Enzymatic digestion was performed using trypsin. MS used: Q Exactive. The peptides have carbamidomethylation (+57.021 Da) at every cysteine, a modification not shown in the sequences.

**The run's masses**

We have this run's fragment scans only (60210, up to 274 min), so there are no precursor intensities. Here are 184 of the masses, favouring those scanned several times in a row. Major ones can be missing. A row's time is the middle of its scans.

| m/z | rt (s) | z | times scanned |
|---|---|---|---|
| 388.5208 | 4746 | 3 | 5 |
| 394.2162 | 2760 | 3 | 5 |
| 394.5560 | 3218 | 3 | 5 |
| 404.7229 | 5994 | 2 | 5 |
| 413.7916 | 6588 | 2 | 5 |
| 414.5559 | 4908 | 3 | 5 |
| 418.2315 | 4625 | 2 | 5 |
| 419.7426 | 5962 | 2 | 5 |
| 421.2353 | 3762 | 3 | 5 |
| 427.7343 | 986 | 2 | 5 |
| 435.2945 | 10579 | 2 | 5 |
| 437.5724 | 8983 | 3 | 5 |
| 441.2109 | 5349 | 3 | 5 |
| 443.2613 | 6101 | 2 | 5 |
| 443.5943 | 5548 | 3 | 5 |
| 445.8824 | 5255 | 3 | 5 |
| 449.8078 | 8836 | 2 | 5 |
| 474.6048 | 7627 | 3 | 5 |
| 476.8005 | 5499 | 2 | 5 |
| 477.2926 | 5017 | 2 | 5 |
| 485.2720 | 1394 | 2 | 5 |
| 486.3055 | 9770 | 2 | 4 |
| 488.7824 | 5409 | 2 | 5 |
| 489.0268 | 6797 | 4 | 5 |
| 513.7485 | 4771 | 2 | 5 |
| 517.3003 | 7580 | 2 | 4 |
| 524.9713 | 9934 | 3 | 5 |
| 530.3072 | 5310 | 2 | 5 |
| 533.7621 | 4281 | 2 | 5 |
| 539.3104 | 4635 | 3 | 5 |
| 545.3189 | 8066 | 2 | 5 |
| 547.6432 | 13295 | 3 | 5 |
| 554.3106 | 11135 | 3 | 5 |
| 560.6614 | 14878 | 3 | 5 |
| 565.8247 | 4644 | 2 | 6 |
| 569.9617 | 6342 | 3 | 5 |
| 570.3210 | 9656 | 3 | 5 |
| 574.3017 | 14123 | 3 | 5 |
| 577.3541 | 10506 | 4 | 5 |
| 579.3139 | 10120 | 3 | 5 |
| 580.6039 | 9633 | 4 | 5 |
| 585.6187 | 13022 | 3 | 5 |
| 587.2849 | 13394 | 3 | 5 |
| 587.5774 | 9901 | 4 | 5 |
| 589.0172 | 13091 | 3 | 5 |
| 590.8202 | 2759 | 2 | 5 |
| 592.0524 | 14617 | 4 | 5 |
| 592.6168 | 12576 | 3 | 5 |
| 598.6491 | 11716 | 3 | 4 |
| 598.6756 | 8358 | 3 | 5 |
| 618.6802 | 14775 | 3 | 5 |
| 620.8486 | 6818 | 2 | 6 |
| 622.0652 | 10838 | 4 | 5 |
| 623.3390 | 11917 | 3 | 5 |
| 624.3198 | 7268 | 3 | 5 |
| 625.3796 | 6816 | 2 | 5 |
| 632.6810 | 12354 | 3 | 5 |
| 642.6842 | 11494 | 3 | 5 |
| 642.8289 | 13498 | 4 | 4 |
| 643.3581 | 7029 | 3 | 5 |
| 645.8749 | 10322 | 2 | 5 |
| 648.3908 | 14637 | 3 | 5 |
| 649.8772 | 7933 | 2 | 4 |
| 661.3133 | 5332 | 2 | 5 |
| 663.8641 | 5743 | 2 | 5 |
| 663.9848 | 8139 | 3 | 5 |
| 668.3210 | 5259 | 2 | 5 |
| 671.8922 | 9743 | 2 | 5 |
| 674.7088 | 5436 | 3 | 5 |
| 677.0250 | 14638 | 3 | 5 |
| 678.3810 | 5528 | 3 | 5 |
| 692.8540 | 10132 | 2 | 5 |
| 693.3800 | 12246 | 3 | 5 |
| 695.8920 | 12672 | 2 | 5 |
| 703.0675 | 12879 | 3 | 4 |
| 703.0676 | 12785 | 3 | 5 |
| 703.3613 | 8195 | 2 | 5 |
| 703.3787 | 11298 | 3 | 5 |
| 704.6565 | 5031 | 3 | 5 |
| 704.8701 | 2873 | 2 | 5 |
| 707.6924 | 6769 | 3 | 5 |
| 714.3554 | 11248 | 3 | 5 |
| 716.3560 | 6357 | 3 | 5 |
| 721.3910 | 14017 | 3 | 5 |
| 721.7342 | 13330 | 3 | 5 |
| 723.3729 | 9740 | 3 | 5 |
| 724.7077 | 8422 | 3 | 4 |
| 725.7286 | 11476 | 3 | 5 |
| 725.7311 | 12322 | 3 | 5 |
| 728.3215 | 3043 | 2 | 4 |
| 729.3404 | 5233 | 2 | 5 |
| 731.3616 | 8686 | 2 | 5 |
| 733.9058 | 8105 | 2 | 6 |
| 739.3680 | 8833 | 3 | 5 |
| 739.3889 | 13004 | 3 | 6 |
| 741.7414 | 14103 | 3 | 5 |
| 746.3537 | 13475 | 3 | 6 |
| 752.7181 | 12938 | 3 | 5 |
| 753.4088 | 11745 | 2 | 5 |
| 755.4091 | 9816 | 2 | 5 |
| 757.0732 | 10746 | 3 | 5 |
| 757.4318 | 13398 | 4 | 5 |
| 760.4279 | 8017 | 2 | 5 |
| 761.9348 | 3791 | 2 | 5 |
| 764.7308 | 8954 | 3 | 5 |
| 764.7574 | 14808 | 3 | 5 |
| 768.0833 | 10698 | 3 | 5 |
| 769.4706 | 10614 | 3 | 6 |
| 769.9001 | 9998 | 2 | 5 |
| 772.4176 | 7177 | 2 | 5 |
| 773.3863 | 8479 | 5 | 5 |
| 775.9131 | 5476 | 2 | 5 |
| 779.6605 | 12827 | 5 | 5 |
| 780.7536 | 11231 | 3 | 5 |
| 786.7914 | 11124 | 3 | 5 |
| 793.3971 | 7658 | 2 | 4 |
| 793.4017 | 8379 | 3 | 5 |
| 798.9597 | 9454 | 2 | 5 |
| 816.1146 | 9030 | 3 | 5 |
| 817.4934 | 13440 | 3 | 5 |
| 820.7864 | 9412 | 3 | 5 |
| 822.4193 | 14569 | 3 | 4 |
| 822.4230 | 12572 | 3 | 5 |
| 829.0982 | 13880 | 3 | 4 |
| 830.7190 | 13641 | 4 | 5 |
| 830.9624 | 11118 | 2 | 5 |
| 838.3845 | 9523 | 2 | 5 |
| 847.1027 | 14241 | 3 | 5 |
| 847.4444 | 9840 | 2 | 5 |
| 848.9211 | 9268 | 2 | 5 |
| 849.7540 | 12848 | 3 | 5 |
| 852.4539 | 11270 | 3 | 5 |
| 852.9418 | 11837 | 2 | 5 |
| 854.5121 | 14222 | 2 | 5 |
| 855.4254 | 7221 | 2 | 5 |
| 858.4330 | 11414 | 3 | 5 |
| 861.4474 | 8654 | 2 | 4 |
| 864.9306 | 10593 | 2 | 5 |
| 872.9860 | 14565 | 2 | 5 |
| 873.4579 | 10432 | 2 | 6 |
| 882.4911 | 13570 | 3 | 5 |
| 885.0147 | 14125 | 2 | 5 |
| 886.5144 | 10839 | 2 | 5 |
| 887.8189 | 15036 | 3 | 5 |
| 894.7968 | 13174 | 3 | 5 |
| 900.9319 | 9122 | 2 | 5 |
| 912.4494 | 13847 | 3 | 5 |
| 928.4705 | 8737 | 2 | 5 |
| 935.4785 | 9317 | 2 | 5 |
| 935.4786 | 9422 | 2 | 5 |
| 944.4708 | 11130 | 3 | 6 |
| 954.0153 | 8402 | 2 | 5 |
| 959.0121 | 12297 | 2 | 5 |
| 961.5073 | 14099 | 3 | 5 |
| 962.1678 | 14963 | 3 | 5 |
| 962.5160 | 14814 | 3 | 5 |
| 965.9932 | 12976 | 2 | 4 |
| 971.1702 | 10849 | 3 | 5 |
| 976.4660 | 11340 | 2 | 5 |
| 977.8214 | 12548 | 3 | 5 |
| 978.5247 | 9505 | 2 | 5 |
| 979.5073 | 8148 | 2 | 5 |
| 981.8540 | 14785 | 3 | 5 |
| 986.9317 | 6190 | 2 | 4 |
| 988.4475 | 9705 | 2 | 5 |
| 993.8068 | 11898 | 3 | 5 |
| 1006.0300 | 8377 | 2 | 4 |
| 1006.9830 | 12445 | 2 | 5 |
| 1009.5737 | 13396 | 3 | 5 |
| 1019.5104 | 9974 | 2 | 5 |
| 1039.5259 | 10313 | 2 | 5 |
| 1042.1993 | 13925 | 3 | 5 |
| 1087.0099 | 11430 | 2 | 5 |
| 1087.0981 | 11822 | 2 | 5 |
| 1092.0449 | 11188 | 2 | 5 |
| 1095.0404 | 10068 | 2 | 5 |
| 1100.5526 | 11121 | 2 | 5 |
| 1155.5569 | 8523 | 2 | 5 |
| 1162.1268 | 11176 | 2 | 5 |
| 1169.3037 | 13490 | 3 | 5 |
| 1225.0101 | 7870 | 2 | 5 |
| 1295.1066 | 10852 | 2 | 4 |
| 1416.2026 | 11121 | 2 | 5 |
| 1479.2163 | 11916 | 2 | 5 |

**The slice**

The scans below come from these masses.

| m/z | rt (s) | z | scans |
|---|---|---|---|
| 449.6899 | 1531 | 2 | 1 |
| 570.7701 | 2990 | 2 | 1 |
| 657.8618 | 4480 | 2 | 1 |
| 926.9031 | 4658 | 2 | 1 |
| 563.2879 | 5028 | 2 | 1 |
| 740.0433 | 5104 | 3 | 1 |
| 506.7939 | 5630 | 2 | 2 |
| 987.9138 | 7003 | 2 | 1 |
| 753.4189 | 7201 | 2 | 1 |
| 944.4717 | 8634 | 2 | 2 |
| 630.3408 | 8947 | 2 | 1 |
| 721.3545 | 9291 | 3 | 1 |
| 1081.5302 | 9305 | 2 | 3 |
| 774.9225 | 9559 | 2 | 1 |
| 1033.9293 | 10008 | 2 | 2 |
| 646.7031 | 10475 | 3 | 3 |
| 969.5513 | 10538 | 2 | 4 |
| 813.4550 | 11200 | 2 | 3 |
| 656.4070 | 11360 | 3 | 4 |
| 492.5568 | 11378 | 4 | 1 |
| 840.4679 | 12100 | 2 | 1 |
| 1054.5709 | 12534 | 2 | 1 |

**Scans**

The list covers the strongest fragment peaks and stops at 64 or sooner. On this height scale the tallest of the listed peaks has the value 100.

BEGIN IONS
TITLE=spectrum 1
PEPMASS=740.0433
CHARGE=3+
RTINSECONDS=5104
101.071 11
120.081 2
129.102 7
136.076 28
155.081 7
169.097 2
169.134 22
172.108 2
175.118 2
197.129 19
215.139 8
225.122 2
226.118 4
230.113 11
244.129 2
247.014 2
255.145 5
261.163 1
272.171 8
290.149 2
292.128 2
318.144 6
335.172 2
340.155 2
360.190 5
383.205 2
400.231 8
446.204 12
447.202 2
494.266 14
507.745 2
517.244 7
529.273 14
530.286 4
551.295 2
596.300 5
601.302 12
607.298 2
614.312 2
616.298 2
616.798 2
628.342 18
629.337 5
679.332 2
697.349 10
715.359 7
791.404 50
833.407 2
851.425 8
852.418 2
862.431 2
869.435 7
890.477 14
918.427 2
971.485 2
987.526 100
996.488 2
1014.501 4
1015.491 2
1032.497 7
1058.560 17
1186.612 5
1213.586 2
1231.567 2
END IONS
Fragment matches: y8 987.53, y6 791.40, imm(Y) 136.08, internal PV-CO 169.13, internal PV 197.13, y5 628.34, y9 1058.56, y4 529.27, y7 890.48, y8++ 494.27, internal PGYQ 446.20, imm(Q) 101.07, internal QT 230.11, b6-H2O 697.35, y3 400.23, a2 215.14, b8-H2O 851.43, y2 272.17, internal PG 155.08, b6 715.36, b8 869.44, b9 1032.50, internal PGY 318.14, y2-NH3 255.15, internal PVY 360.19, y10 1186.61, b5-H2O 596.30, internal QP 226.12, b9-H2O 1014.50, b5 614.31, b3-H2O 340.16, b11++ iso1 616.80, b8-NH3 852.42, internal DK 244.13, internal AP 169.10, b11++ 616.30, internal YQ 292.13, y3-NH3 383.21, b11-H2O 1213.59, b9-H2O++ 507.75, b2-H2O 225.12, y1 175.12, b11-H2O++ 607.30
Likeliest peptide: ELDKQTPGYQAPVYVEQPR [confident]

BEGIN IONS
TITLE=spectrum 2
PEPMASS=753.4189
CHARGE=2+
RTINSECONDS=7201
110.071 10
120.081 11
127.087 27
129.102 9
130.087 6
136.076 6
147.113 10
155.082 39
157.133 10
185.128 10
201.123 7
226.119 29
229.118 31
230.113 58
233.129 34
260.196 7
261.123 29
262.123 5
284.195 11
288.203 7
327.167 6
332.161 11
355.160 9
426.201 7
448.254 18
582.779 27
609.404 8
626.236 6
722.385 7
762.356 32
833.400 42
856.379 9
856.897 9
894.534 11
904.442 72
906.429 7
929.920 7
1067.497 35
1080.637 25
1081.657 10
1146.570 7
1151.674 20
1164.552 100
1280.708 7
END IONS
Fragment matches: b2 155.08, b3 226.12, a2 127.09, y10 1080.64, y11 1151.67, y8 894.53, y1 147.11, imm(H) 110.07, b4 355.16, y1-H2O 129.10, y5 609.40, y12 1280.71, b5 426.20, y2 260.20, y1-NH3 130.09, a4 327.17
Likeliest peptide: GPAEASVDAVHLVLK [confident]
Likely also present: IDIPYAASEEELR/2 at m/z 753.38, with b2 229.12, y2 288.20, y6 762.36, y7 833.40, y9 1067.50, y10 1164.55

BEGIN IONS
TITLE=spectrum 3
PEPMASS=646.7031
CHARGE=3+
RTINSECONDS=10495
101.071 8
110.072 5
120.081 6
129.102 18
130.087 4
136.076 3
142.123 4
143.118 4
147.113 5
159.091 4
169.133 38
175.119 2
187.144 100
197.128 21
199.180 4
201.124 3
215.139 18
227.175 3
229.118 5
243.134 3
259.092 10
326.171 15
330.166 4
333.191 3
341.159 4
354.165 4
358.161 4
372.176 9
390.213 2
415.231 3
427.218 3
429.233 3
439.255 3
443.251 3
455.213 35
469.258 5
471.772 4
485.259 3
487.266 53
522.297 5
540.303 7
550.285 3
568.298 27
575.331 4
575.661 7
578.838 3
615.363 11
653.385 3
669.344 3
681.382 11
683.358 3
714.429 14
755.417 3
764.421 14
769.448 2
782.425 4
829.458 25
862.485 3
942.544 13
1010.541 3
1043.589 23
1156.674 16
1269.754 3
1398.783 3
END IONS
Fragment matches: a2 187.14, y4 487.27, internal PVEE 455.21, internal PVEEI 568.30, y7 829.46, y9 1043.59, b2-H2O 197.13, b2 215.14, y1-H2O 129.10, y10 1156.67, internal PVE 326.17, y6 714.43, y13++ 764.42, y8 942.54, internal PVEEIL 681.38, y5 615.36, internal EE 259.09, internal EEI 372.18, b5 540.30, internal VE 229.12, y9++ 522.30, y4-H2O 469.26, y1 147.11, internal PGW 341.16, imm(W) 159.09, internal TID 330.17, internal IL-CO 199.18, b7 782.43, internal VEE 358.16, y8++ 471.77, internal EEI-H2O 354.17, y1-NH3 130.09, y15++ 862.49, y2 333.19, internal IPVE 439.26, b6 669.34, y13-H2O++ 755.42, internal VE-CO 201.12, internal IL 227.18, y7++ 415.23, internal TIDV 429.23, y10++ 578.84, internal LTID 443.25, y11 1269.75, internal EI 243.13, internal EEIL 485.26, y3 390.21
Likeliest peptide: TIPVEEILTIDVKPGWK [confident]

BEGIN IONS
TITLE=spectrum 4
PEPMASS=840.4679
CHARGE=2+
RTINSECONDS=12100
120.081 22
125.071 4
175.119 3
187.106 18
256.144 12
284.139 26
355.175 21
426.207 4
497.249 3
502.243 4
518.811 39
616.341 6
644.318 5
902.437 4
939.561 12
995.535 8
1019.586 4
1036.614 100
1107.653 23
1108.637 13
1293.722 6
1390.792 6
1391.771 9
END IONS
Fragment matches: y9 1036.61, y9++ 518.81, internal PW 284.14, y10 1107.65, imm(F) 120.08, internal PWA 355.18, internal PW-CO 256.14, y8 939.56, y12 1390.79, y5 616.34, y11 1293.72, b6 644.32, y9-NH3 1019.59, internal AFPW 502.24, b2-H2O 125.07, y1 175.12
Likeliest peptide: AAFPWAPPLLALQER [confident]

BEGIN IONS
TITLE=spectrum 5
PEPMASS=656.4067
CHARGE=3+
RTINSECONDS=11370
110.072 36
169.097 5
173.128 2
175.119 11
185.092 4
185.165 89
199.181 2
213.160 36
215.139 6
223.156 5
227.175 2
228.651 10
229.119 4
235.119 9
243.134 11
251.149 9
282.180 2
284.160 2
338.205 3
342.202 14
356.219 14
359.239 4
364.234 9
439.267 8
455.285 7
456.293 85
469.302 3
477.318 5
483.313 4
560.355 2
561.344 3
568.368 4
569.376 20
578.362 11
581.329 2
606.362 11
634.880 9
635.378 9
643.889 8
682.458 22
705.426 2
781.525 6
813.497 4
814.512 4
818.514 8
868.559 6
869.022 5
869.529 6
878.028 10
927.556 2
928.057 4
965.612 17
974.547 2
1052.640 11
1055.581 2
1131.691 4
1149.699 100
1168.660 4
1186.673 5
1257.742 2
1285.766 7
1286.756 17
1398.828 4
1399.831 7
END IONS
Fragment matches: y11 1149.70, a2 185.17, y4 456.29, imm(H) 110.07, b2 213.16, y6 682.46, y5 569.38, y9 965.61, y12 1286.76, internal ELL 356.22, b3 342.20, internal EL 243.13, y1 175.12, y10 1052.64, y4++ 228.65, y16++ 878.03, y12-NH3++ 635.38, internal HP 235.12, internal LLH 364.23, y12-H2O++ 634.88, internal LH 251.15, y12++ 643.89, y4-NH3 439.27, b7 818.51, b12 1285.77, b4 455.29, y13 1399.83, y16-H2O++ iso1 869.53, y7 781.53, internal EL-CO 215.14, y8 868.56, internal LH-CO 223.16, internal LLLH 477.32, b11 1186.67, internal PA 169.10, y16-H2O++ 869.02, b5 568.37, y15++ 813.50, b11-H2O 1168.66, b13 1398.83, y11-H2O 1131.69, internal PS 185.09, internal VE 229.12, y9++ 483.31, y3 359.24, internal ELLL 469.30, internal ELL-H2O 338.21, internal LL-CO 199.18, internal PSPSVL 581.33, internal LL 227.18, internal PSV 284.16, y17++ 927.56, internal IPA 282.18
Likeliest peptide: LVELLLHPSPSVLIPALR [confident]

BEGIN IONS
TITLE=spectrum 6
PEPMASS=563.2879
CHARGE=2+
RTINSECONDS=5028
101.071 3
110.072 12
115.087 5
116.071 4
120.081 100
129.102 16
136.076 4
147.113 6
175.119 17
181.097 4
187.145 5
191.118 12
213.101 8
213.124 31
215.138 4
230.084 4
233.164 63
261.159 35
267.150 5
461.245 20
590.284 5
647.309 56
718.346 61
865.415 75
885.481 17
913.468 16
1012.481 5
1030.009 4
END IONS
Fragment matches: imm(F) 120.08, y8 865.42, a2 233.16, y7 718.35, y6 647.31, b2 261.16, y4 461.25, y1 175.12, y9 1012.48, y5 590.28
Likeliest peptide: LFFAGEATNR [confident]

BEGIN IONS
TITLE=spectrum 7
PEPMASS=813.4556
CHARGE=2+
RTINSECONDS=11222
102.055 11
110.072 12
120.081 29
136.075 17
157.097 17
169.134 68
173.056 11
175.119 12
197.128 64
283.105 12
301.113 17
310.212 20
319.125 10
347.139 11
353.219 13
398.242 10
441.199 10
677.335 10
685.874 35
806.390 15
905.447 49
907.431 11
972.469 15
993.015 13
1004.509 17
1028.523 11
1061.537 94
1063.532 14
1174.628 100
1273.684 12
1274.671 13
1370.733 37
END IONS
Fragment matches: y11 1174.63, y10 1061.54, internal VP-CO 169.13, internal VP 197.13, y8 905.45, y13 1370.73, y13++ 685.87, internal PVL 310.21, b2 157.10, y9 1004.51, y7 806.39, b4 353.22, y12 1273.68, y1 175.12, imm(E) 102.06, y6 677.34
Likeliest peptide: VGVPVLGVVENMSGLR [confident]

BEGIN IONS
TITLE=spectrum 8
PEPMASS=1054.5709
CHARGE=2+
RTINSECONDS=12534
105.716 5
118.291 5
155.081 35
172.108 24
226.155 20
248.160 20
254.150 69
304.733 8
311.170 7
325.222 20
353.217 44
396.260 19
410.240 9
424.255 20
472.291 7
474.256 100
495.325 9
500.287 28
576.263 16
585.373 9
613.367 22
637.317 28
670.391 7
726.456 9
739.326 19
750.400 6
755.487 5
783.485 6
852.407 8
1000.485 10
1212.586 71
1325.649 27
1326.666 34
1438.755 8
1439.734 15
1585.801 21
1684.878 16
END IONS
Fragment matches: y4 474.26, y10 1212.59, internal PGV 254.15, internal PGVV 353.22, internal PG 155.08, internal PGVVF 500.29, y5 637.32, y11 1325.65, internal PGVVFI 613.37, y13 1585.80, b5 424.26, y2 248.16, internal PDSYLY 739.33, a5 396.26, internal PDSYL 576.26, y14 1684.88, y8 1000.49, y12 1438.76, b7 670.39, b8 783.49, y6 750.40
Likeliest peptide: GLPGVVFILPDSYLYPETK [confident]

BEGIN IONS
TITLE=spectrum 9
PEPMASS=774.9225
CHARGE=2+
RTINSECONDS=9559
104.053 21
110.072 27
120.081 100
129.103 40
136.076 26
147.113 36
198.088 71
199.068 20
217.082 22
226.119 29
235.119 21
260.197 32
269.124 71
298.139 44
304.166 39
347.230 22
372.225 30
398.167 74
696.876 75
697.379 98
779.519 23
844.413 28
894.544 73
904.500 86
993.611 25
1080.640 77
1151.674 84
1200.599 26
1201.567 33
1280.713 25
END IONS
Against scan 2, this peptide measures about 43.01 Da heavier. The peaks in common include scan 2's y1, y2, y8, y10, y11 and y12. Shifted by that mass: scan 2's b2 to 198.09, b3 to 269.12, b4 to 398.17.
Fragment matches: y11 1151.67, y10 1080.64, b4 398.17, y8 894.54, b2 198.09, b3 269.12, internal PAE 298.14, y1-H2O 129.10, y1 147.11, y2 260.20, imm(H) 110.07, y9 993.61, y12 1280.71, y7 779.52
Likeliest peptide: (+43.01)-GPAEASVDAVHLVLK [probable]

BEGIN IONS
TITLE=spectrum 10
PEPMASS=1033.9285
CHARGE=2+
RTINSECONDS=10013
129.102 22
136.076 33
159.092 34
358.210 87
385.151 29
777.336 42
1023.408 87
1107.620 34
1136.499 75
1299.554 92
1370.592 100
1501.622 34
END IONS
Fragment matches: y11 1370.59, y10 1299.55, y8 1023.41, y9 1136.50, y6 777.34, y12 1501.62, imm(W) 159.09, imm(Y) 136.08, b3-H2O 385.15
Likeliest peptide: ESWYMAYIMDTNEEER [probable]

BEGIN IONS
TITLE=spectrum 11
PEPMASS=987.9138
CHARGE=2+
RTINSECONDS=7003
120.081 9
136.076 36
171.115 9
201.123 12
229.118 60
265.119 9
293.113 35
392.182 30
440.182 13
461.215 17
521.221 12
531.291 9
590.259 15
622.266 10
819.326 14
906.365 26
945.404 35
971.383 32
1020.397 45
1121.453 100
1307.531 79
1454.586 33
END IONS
Fragment matches: y10 1121.45, y11 1307.53, b2 229.12, y9 1020.40, imm(Y) 136.08, internal EY 293.11, y12 1454.59, b3 392.18, y8 906.37, y4 461.22, y5 590.26, y7 819.33, internal YEF 440.18, b4 521.22, a2 201.12, internal EY-CO 265.12, imm(F) 120.08
Likeliest peptide: VEYEFWTNSNDECGPK [confident]

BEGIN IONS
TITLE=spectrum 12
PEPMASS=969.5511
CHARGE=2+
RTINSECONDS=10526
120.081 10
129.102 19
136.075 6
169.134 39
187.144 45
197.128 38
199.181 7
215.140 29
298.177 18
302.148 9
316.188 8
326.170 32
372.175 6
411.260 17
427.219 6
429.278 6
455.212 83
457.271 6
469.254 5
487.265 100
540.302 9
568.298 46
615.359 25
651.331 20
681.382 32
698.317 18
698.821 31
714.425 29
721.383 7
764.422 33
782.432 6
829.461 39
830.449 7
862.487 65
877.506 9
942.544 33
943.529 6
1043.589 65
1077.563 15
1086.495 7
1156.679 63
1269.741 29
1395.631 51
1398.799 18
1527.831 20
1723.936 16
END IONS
The same neutral mass as scan 3, at another charge. Shared peaks include scan 3's y6, y7, y8, y9, y10, y11, y13++ and y15++.
Fragment matches: y4 487.27, internal PVEE 455.21, y9 1043.59, y15++ 862.49, y10 1156.68, internal PVEEI 568.30, a2 187.14, y7 829.46, b2-H2O 197.13, y8 942.54, y13++ 764.42, internal PVEEIL 681.38, internal PVE 326.17, y6 714.43, b2 215.14, y11 1269.74, y5 615.36, y13 1527.83, b6-H2O 651.33, y1-H2O 129.10, y12 1398.80, b4 411.26, y15 1723.94, b5 540.30, b8-H2O 877.51, internal EEI 372.18, b7 782.43, y4-H2O 469.25
Likeliest peptide: TIPVEEILTIDVKPGWK [confident]

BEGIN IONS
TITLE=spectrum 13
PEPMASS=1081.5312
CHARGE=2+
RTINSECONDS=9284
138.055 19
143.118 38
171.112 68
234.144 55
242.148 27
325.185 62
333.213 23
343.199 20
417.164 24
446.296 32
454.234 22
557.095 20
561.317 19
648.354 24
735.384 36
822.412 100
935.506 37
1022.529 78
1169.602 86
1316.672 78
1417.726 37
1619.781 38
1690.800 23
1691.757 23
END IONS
Fragment matches: y8 822.41, y11 1169.60, y12 1316.67, y10 1022.53, b2 171.11, b4-H2O 325.19, y2 234.14, a2 143.12, y15 1619.78, y13 1417.73, y9 935.51, y7 735.38, y4 446.30, b3 242.15, internal TEAD 417.16, y6 648.35, y16 1690.80, y3 333.21, b5-H2O 454.23, b4 343.20, y5 561.32
Likeliest peptide: AVATEADSTFFSISSSDLVSK [confident]

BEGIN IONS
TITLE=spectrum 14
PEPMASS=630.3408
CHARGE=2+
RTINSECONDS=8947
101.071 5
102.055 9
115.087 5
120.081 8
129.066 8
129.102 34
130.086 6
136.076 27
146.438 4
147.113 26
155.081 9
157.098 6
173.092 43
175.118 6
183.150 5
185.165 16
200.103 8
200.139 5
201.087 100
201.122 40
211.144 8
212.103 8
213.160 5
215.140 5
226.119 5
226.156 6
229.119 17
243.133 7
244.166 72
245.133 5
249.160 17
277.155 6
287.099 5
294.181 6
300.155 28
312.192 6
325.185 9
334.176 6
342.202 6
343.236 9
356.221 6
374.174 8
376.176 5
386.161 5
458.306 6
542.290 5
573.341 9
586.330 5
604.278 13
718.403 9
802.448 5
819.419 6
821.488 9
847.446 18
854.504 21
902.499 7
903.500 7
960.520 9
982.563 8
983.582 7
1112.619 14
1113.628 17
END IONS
Fragment matches: b2 201.09, y2 244.17, a2 173.09, internal EV-CO 201.12, y1-H2O 129.10, b3 300.16, y1 147.11, y7 847.45, internal EV 229.12, internal VL-CO 185.17, imm(E) 102.06, y6 718.40, y8 960.52, y3 343.24, internal ELM 374.17, internal LE 243.13, y1-NH3 130.09, internal LEL 356.22, y2-H2O 226.16, internal EVL 342.20, internal LE-CO 215.14, internal LM 245.13, b5 542.29, internal VL 213.16
Likeliest peptide: AEVLELMMVPK [confident]

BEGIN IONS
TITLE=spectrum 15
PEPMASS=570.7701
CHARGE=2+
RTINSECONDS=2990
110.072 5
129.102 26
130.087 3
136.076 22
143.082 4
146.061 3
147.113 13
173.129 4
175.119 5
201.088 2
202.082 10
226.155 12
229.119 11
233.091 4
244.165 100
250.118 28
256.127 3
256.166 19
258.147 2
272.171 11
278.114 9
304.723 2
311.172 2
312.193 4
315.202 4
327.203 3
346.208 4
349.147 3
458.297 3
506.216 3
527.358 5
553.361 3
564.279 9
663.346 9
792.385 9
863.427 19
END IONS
Fragment matches: a2 250.12, y1-H2O 129.10, imm(Y) 136.08, y8 863.43, y1 147.11, b2 278.11, y5 564.28, y7 792.39, y6 663.35, y3 346.21, b3 349.15, y1-NH3 130.09, y2-NH3 258.15
Likeliest peptide: NYAEVSMAQK [confident]

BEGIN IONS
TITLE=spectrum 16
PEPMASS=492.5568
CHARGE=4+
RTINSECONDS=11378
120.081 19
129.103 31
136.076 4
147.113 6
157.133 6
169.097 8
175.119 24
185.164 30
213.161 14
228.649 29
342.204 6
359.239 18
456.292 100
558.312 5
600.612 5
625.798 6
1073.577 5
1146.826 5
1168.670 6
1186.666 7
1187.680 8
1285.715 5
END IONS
The same neutral mass as scan 5, in a different charge state and at about the same time. Shared peaks include that scan's b2, b3, y1, y3, y4 and y4++.
Fragment matches: y4 456.29, a2 185.16, y4++ 228.65, y1 175.12, y3 359.24, b2 213.16, internal PA 169.10, b11-H2O 1168.67, b3 342.20
Likeliest peptide: LVELLLHPSPSVLIPALR [probable]

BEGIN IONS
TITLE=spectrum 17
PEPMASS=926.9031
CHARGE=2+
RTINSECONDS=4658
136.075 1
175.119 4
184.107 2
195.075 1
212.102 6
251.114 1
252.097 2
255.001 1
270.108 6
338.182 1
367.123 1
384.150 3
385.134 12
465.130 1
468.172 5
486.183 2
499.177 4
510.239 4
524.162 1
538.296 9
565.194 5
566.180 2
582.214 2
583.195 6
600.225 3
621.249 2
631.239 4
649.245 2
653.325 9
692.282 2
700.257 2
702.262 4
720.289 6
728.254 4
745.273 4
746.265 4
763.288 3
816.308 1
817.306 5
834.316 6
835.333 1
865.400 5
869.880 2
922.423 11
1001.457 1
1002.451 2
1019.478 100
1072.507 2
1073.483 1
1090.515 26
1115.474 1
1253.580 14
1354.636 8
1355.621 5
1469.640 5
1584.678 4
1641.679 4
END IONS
Fragment matches: y9 1019.48, y10 1090.52, y11 1253.58, internal PGDD 385.13, y8 922.42, y4 538.30, y5 653.33, y12 1354.64, internal PGD 270.11, b8 834.32, b2 212.10, b6-NH3 583.20, y13 1469.64, b8-NH3 817.31, y7 865.40, b7-NH3 746.27, b5 499.18, y1 175.12, y14 1584.68, y9++ 510.24, b7-H2O 745.27, b4 384.15, b6 600.23, b7 763.29, a2 184.11, y10-H2O 1072.51, y9-NH3 1002.45, y16++ 869.88, internal PGDDTY 649.25, b3-NH3 252.10, internal PGDDT 486.18, b6-H2O 582.21, b8-H2O 816.31, b3-H2O 251.11, imm(Y) 136.08, y2 338.18, y9-H2O 1001.46, y10-NH3 1073.48, b2-NH3 195.08, b4-NH3 367.12
Likeliest peptide: NPGDDTYAPGPDDTVYR [confident]

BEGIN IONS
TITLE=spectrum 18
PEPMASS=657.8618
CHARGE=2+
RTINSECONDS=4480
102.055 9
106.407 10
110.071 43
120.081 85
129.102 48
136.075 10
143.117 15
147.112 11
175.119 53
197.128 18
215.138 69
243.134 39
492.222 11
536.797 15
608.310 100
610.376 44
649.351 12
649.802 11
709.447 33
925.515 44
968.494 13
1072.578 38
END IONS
Fragment matches: imm(F) 120.08, a2 215.14, y1 175.12, y8 925.52, y5 610.38, imm(H) 110.07, b2 243.13, y9 1072.58, y6 709.45, y9++ 536.80, parent-NH3++ 649.35, a1 102.06
Likeliest peptide: ELFSEVGHLKR [confident]

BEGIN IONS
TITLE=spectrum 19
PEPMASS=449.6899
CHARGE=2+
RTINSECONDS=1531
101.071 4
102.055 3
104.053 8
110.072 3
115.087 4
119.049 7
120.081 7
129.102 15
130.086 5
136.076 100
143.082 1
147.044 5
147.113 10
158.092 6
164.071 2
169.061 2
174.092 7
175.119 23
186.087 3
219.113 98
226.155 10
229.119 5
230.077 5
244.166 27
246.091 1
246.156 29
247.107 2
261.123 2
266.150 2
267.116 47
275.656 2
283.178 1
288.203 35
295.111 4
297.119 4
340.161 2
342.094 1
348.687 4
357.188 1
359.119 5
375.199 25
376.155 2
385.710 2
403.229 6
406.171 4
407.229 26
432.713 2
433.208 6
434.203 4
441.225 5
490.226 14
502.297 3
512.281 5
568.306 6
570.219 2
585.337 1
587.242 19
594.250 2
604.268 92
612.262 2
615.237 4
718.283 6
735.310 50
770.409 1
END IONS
Fragment matches: imm(Y) 136.08, y5 604.27, y6 735.31, a2 267.12, y2 246.16, y3 375.20, y1 175.12, y5-NH3 587.24, y4 490.23, imm(M) 104.05, y6-NH3 718.28, y1-NH3 158.09, internal ND 230.08, internal NDE 359.12, b2 295.11, imm(E) 102.06, internal MN 246.09, y3-H2O 357.19
Likeliest peptide: YMNDEAR [confident]

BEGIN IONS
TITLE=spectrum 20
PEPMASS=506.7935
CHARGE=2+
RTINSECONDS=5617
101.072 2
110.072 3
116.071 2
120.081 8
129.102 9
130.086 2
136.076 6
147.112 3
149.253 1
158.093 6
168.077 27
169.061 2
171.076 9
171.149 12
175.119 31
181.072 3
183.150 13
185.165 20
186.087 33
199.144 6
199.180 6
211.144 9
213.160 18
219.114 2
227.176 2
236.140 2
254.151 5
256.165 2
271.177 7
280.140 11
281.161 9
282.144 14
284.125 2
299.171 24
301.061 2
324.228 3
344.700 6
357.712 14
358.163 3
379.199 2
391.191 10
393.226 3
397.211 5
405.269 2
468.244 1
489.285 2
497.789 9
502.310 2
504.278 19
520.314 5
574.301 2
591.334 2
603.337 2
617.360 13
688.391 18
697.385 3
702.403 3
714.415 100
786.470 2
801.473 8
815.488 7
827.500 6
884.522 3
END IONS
Fragment matches: y6 714.42, b2 186.09, y1 175.12, b2-H2O 168.08, b3 299.17, y4 504.28, b3-NH3 282.14, y6++ 357.71, internal IP-CO 183.15, y5 617.36, y3 391.19, internal IP 211.14, b3-H2O 281.16, parent-H2O++ 497.79, a3 271.18, a2 158.09, internal LI-CO 199.18, y7 827.50, y6-NH3 697.39, y8 884.52, internal IPL 324.23, internal LI 227.18, a1 101.07, b4-NH3 379.20, b2-NH3 169.06
Likeliest peptide: QGIPLITDR [confident]

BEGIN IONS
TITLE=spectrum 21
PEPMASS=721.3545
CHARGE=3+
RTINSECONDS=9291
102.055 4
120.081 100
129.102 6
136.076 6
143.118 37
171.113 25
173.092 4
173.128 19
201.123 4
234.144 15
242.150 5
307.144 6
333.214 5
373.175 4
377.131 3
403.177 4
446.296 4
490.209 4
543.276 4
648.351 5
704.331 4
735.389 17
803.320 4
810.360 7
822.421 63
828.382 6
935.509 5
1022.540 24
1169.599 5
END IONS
Same neutral mass as scan 13, in a different charge state and at about the same time. Shared peaks include that scan's y3, y4, y6, y7, y8, y9, y10 and y11.
Fragment matches: imm(F) 120.08, y8 822.42, a2 143.12, b2 171.11, y10 1022.54, internal SI-CO 173.13, y7 735.39, y2 234.14, y1-H2O 129.10, b9-H2O 828.38, y9 935.51, y11 1169.60, b3 242.15, y3 333.21, y6 648.35, b6 543.28, internal AT 173.09, internal SI 201.12, imm(E) 102.06, y4 446.30, internal SSSD 377.13
Likeliest peptide: AVATEADSTFFSISSSDLVSK [confident]

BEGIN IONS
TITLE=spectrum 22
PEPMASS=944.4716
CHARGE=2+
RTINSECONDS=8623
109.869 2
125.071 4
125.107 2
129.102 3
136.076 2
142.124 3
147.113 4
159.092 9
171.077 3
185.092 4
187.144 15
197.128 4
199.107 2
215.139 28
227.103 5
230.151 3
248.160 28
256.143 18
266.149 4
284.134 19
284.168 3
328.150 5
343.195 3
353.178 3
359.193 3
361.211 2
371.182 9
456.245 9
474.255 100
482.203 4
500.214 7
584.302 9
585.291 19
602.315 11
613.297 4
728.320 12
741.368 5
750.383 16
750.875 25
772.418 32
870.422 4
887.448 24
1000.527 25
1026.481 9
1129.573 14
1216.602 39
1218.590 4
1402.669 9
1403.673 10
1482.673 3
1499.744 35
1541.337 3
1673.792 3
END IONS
Fragment matches: y4 474.26, y11 1216.60, y13 1499.74, y7 772.42, y2 248.16, b2 215.14, y9 1000.53, y8 887.45, y5-NH3 585.29, a2 187.14, y10 1129.57, internal PWSELD 728.32, y5 602.32, y12 iso1 1403.67, y12 1402.67, y5-H2O 584.30, y4-H2O 456.25, imm(W) 159.09, internal PWSE 500.21, internal PE 227.10, internal PET 328.15, internal PWSEL 613.30, y8-NH3 870.42, b2-H2O 197.13, y1 147.11, internal SP 185.09, y15 1673.79, y3-H2O 359.19, y1-H2O 129.10, y2-H2O 230.15, internal PE-CO 199.11
Likeliest peptide: LTSSPWSELDGLQPETK [confident]

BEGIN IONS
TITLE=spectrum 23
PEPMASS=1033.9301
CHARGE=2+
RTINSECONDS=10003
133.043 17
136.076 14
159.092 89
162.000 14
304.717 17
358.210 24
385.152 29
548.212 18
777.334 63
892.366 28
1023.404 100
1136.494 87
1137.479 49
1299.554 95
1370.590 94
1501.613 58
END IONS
Same precursor as scan 10 and at about the same time. Shared peaks include that scan's y6, y8, y9, y10 and y11.
Fragment matches: y8 1023.40, y10 1299.55, y11 1370.59, imm(W) 159.09, y9 1136.49, y6 777.33, b3-H2O 385.15, y7 892.37, b4-H2O 548.21, imm(Y) 136.08
Likeliest peptide: ESWYMAYIMDTNEEER [probable]

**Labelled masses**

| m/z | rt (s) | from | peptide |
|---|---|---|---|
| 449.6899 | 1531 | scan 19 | YMNDEAR |
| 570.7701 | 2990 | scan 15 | NYAEVSMAQK |
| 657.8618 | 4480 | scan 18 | ELFSEVGHLKR |
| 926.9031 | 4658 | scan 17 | NPGDDTYAPGPDDTVYR |
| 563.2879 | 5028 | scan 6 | LFFAGEATNR |
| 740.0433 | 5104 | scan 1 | ELDKQTPGYQAPVYVEQPR |
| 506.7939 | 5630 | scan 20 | QGIPLITDR |
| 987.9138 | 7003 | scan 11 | VEYEFWTNSNDECGPK |
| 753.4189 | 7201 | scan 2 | GPAEASVDAVHLVLK |
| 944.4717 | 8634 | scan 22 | LTSSPWSELDGLQPETK |
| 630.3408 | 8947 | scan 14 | AEVLELMMVPK |
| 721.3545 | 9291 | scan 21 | AVATEADSTFFSISSSDLVSK |
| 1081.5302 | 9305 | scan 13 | AVATEADSTFFSISSSDLVSK |
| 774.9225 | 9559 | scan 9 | (+43.01)-GPAEASVDAVHLVLK |
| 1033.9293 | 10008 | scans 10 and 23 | ESWYMAYIMDTNEEER |
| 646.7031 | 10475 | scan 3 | TIPVEEILTIDVKPGWK |
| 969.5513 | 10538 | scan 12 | TIPVEEILTIDVKPGWK |
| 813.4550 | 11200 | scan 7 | VGVPVLGVVENMSGLR |
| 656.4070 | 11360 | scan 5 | LVELLLHPSPSVLIPALR |
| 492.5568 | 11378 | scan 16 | LVELLLHPSPSVLIPALR |
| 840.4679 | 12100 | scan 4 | AAFPWAPPLLALQER |
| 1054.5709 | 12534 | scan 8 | GLPGVVFILPDSYLYPETK |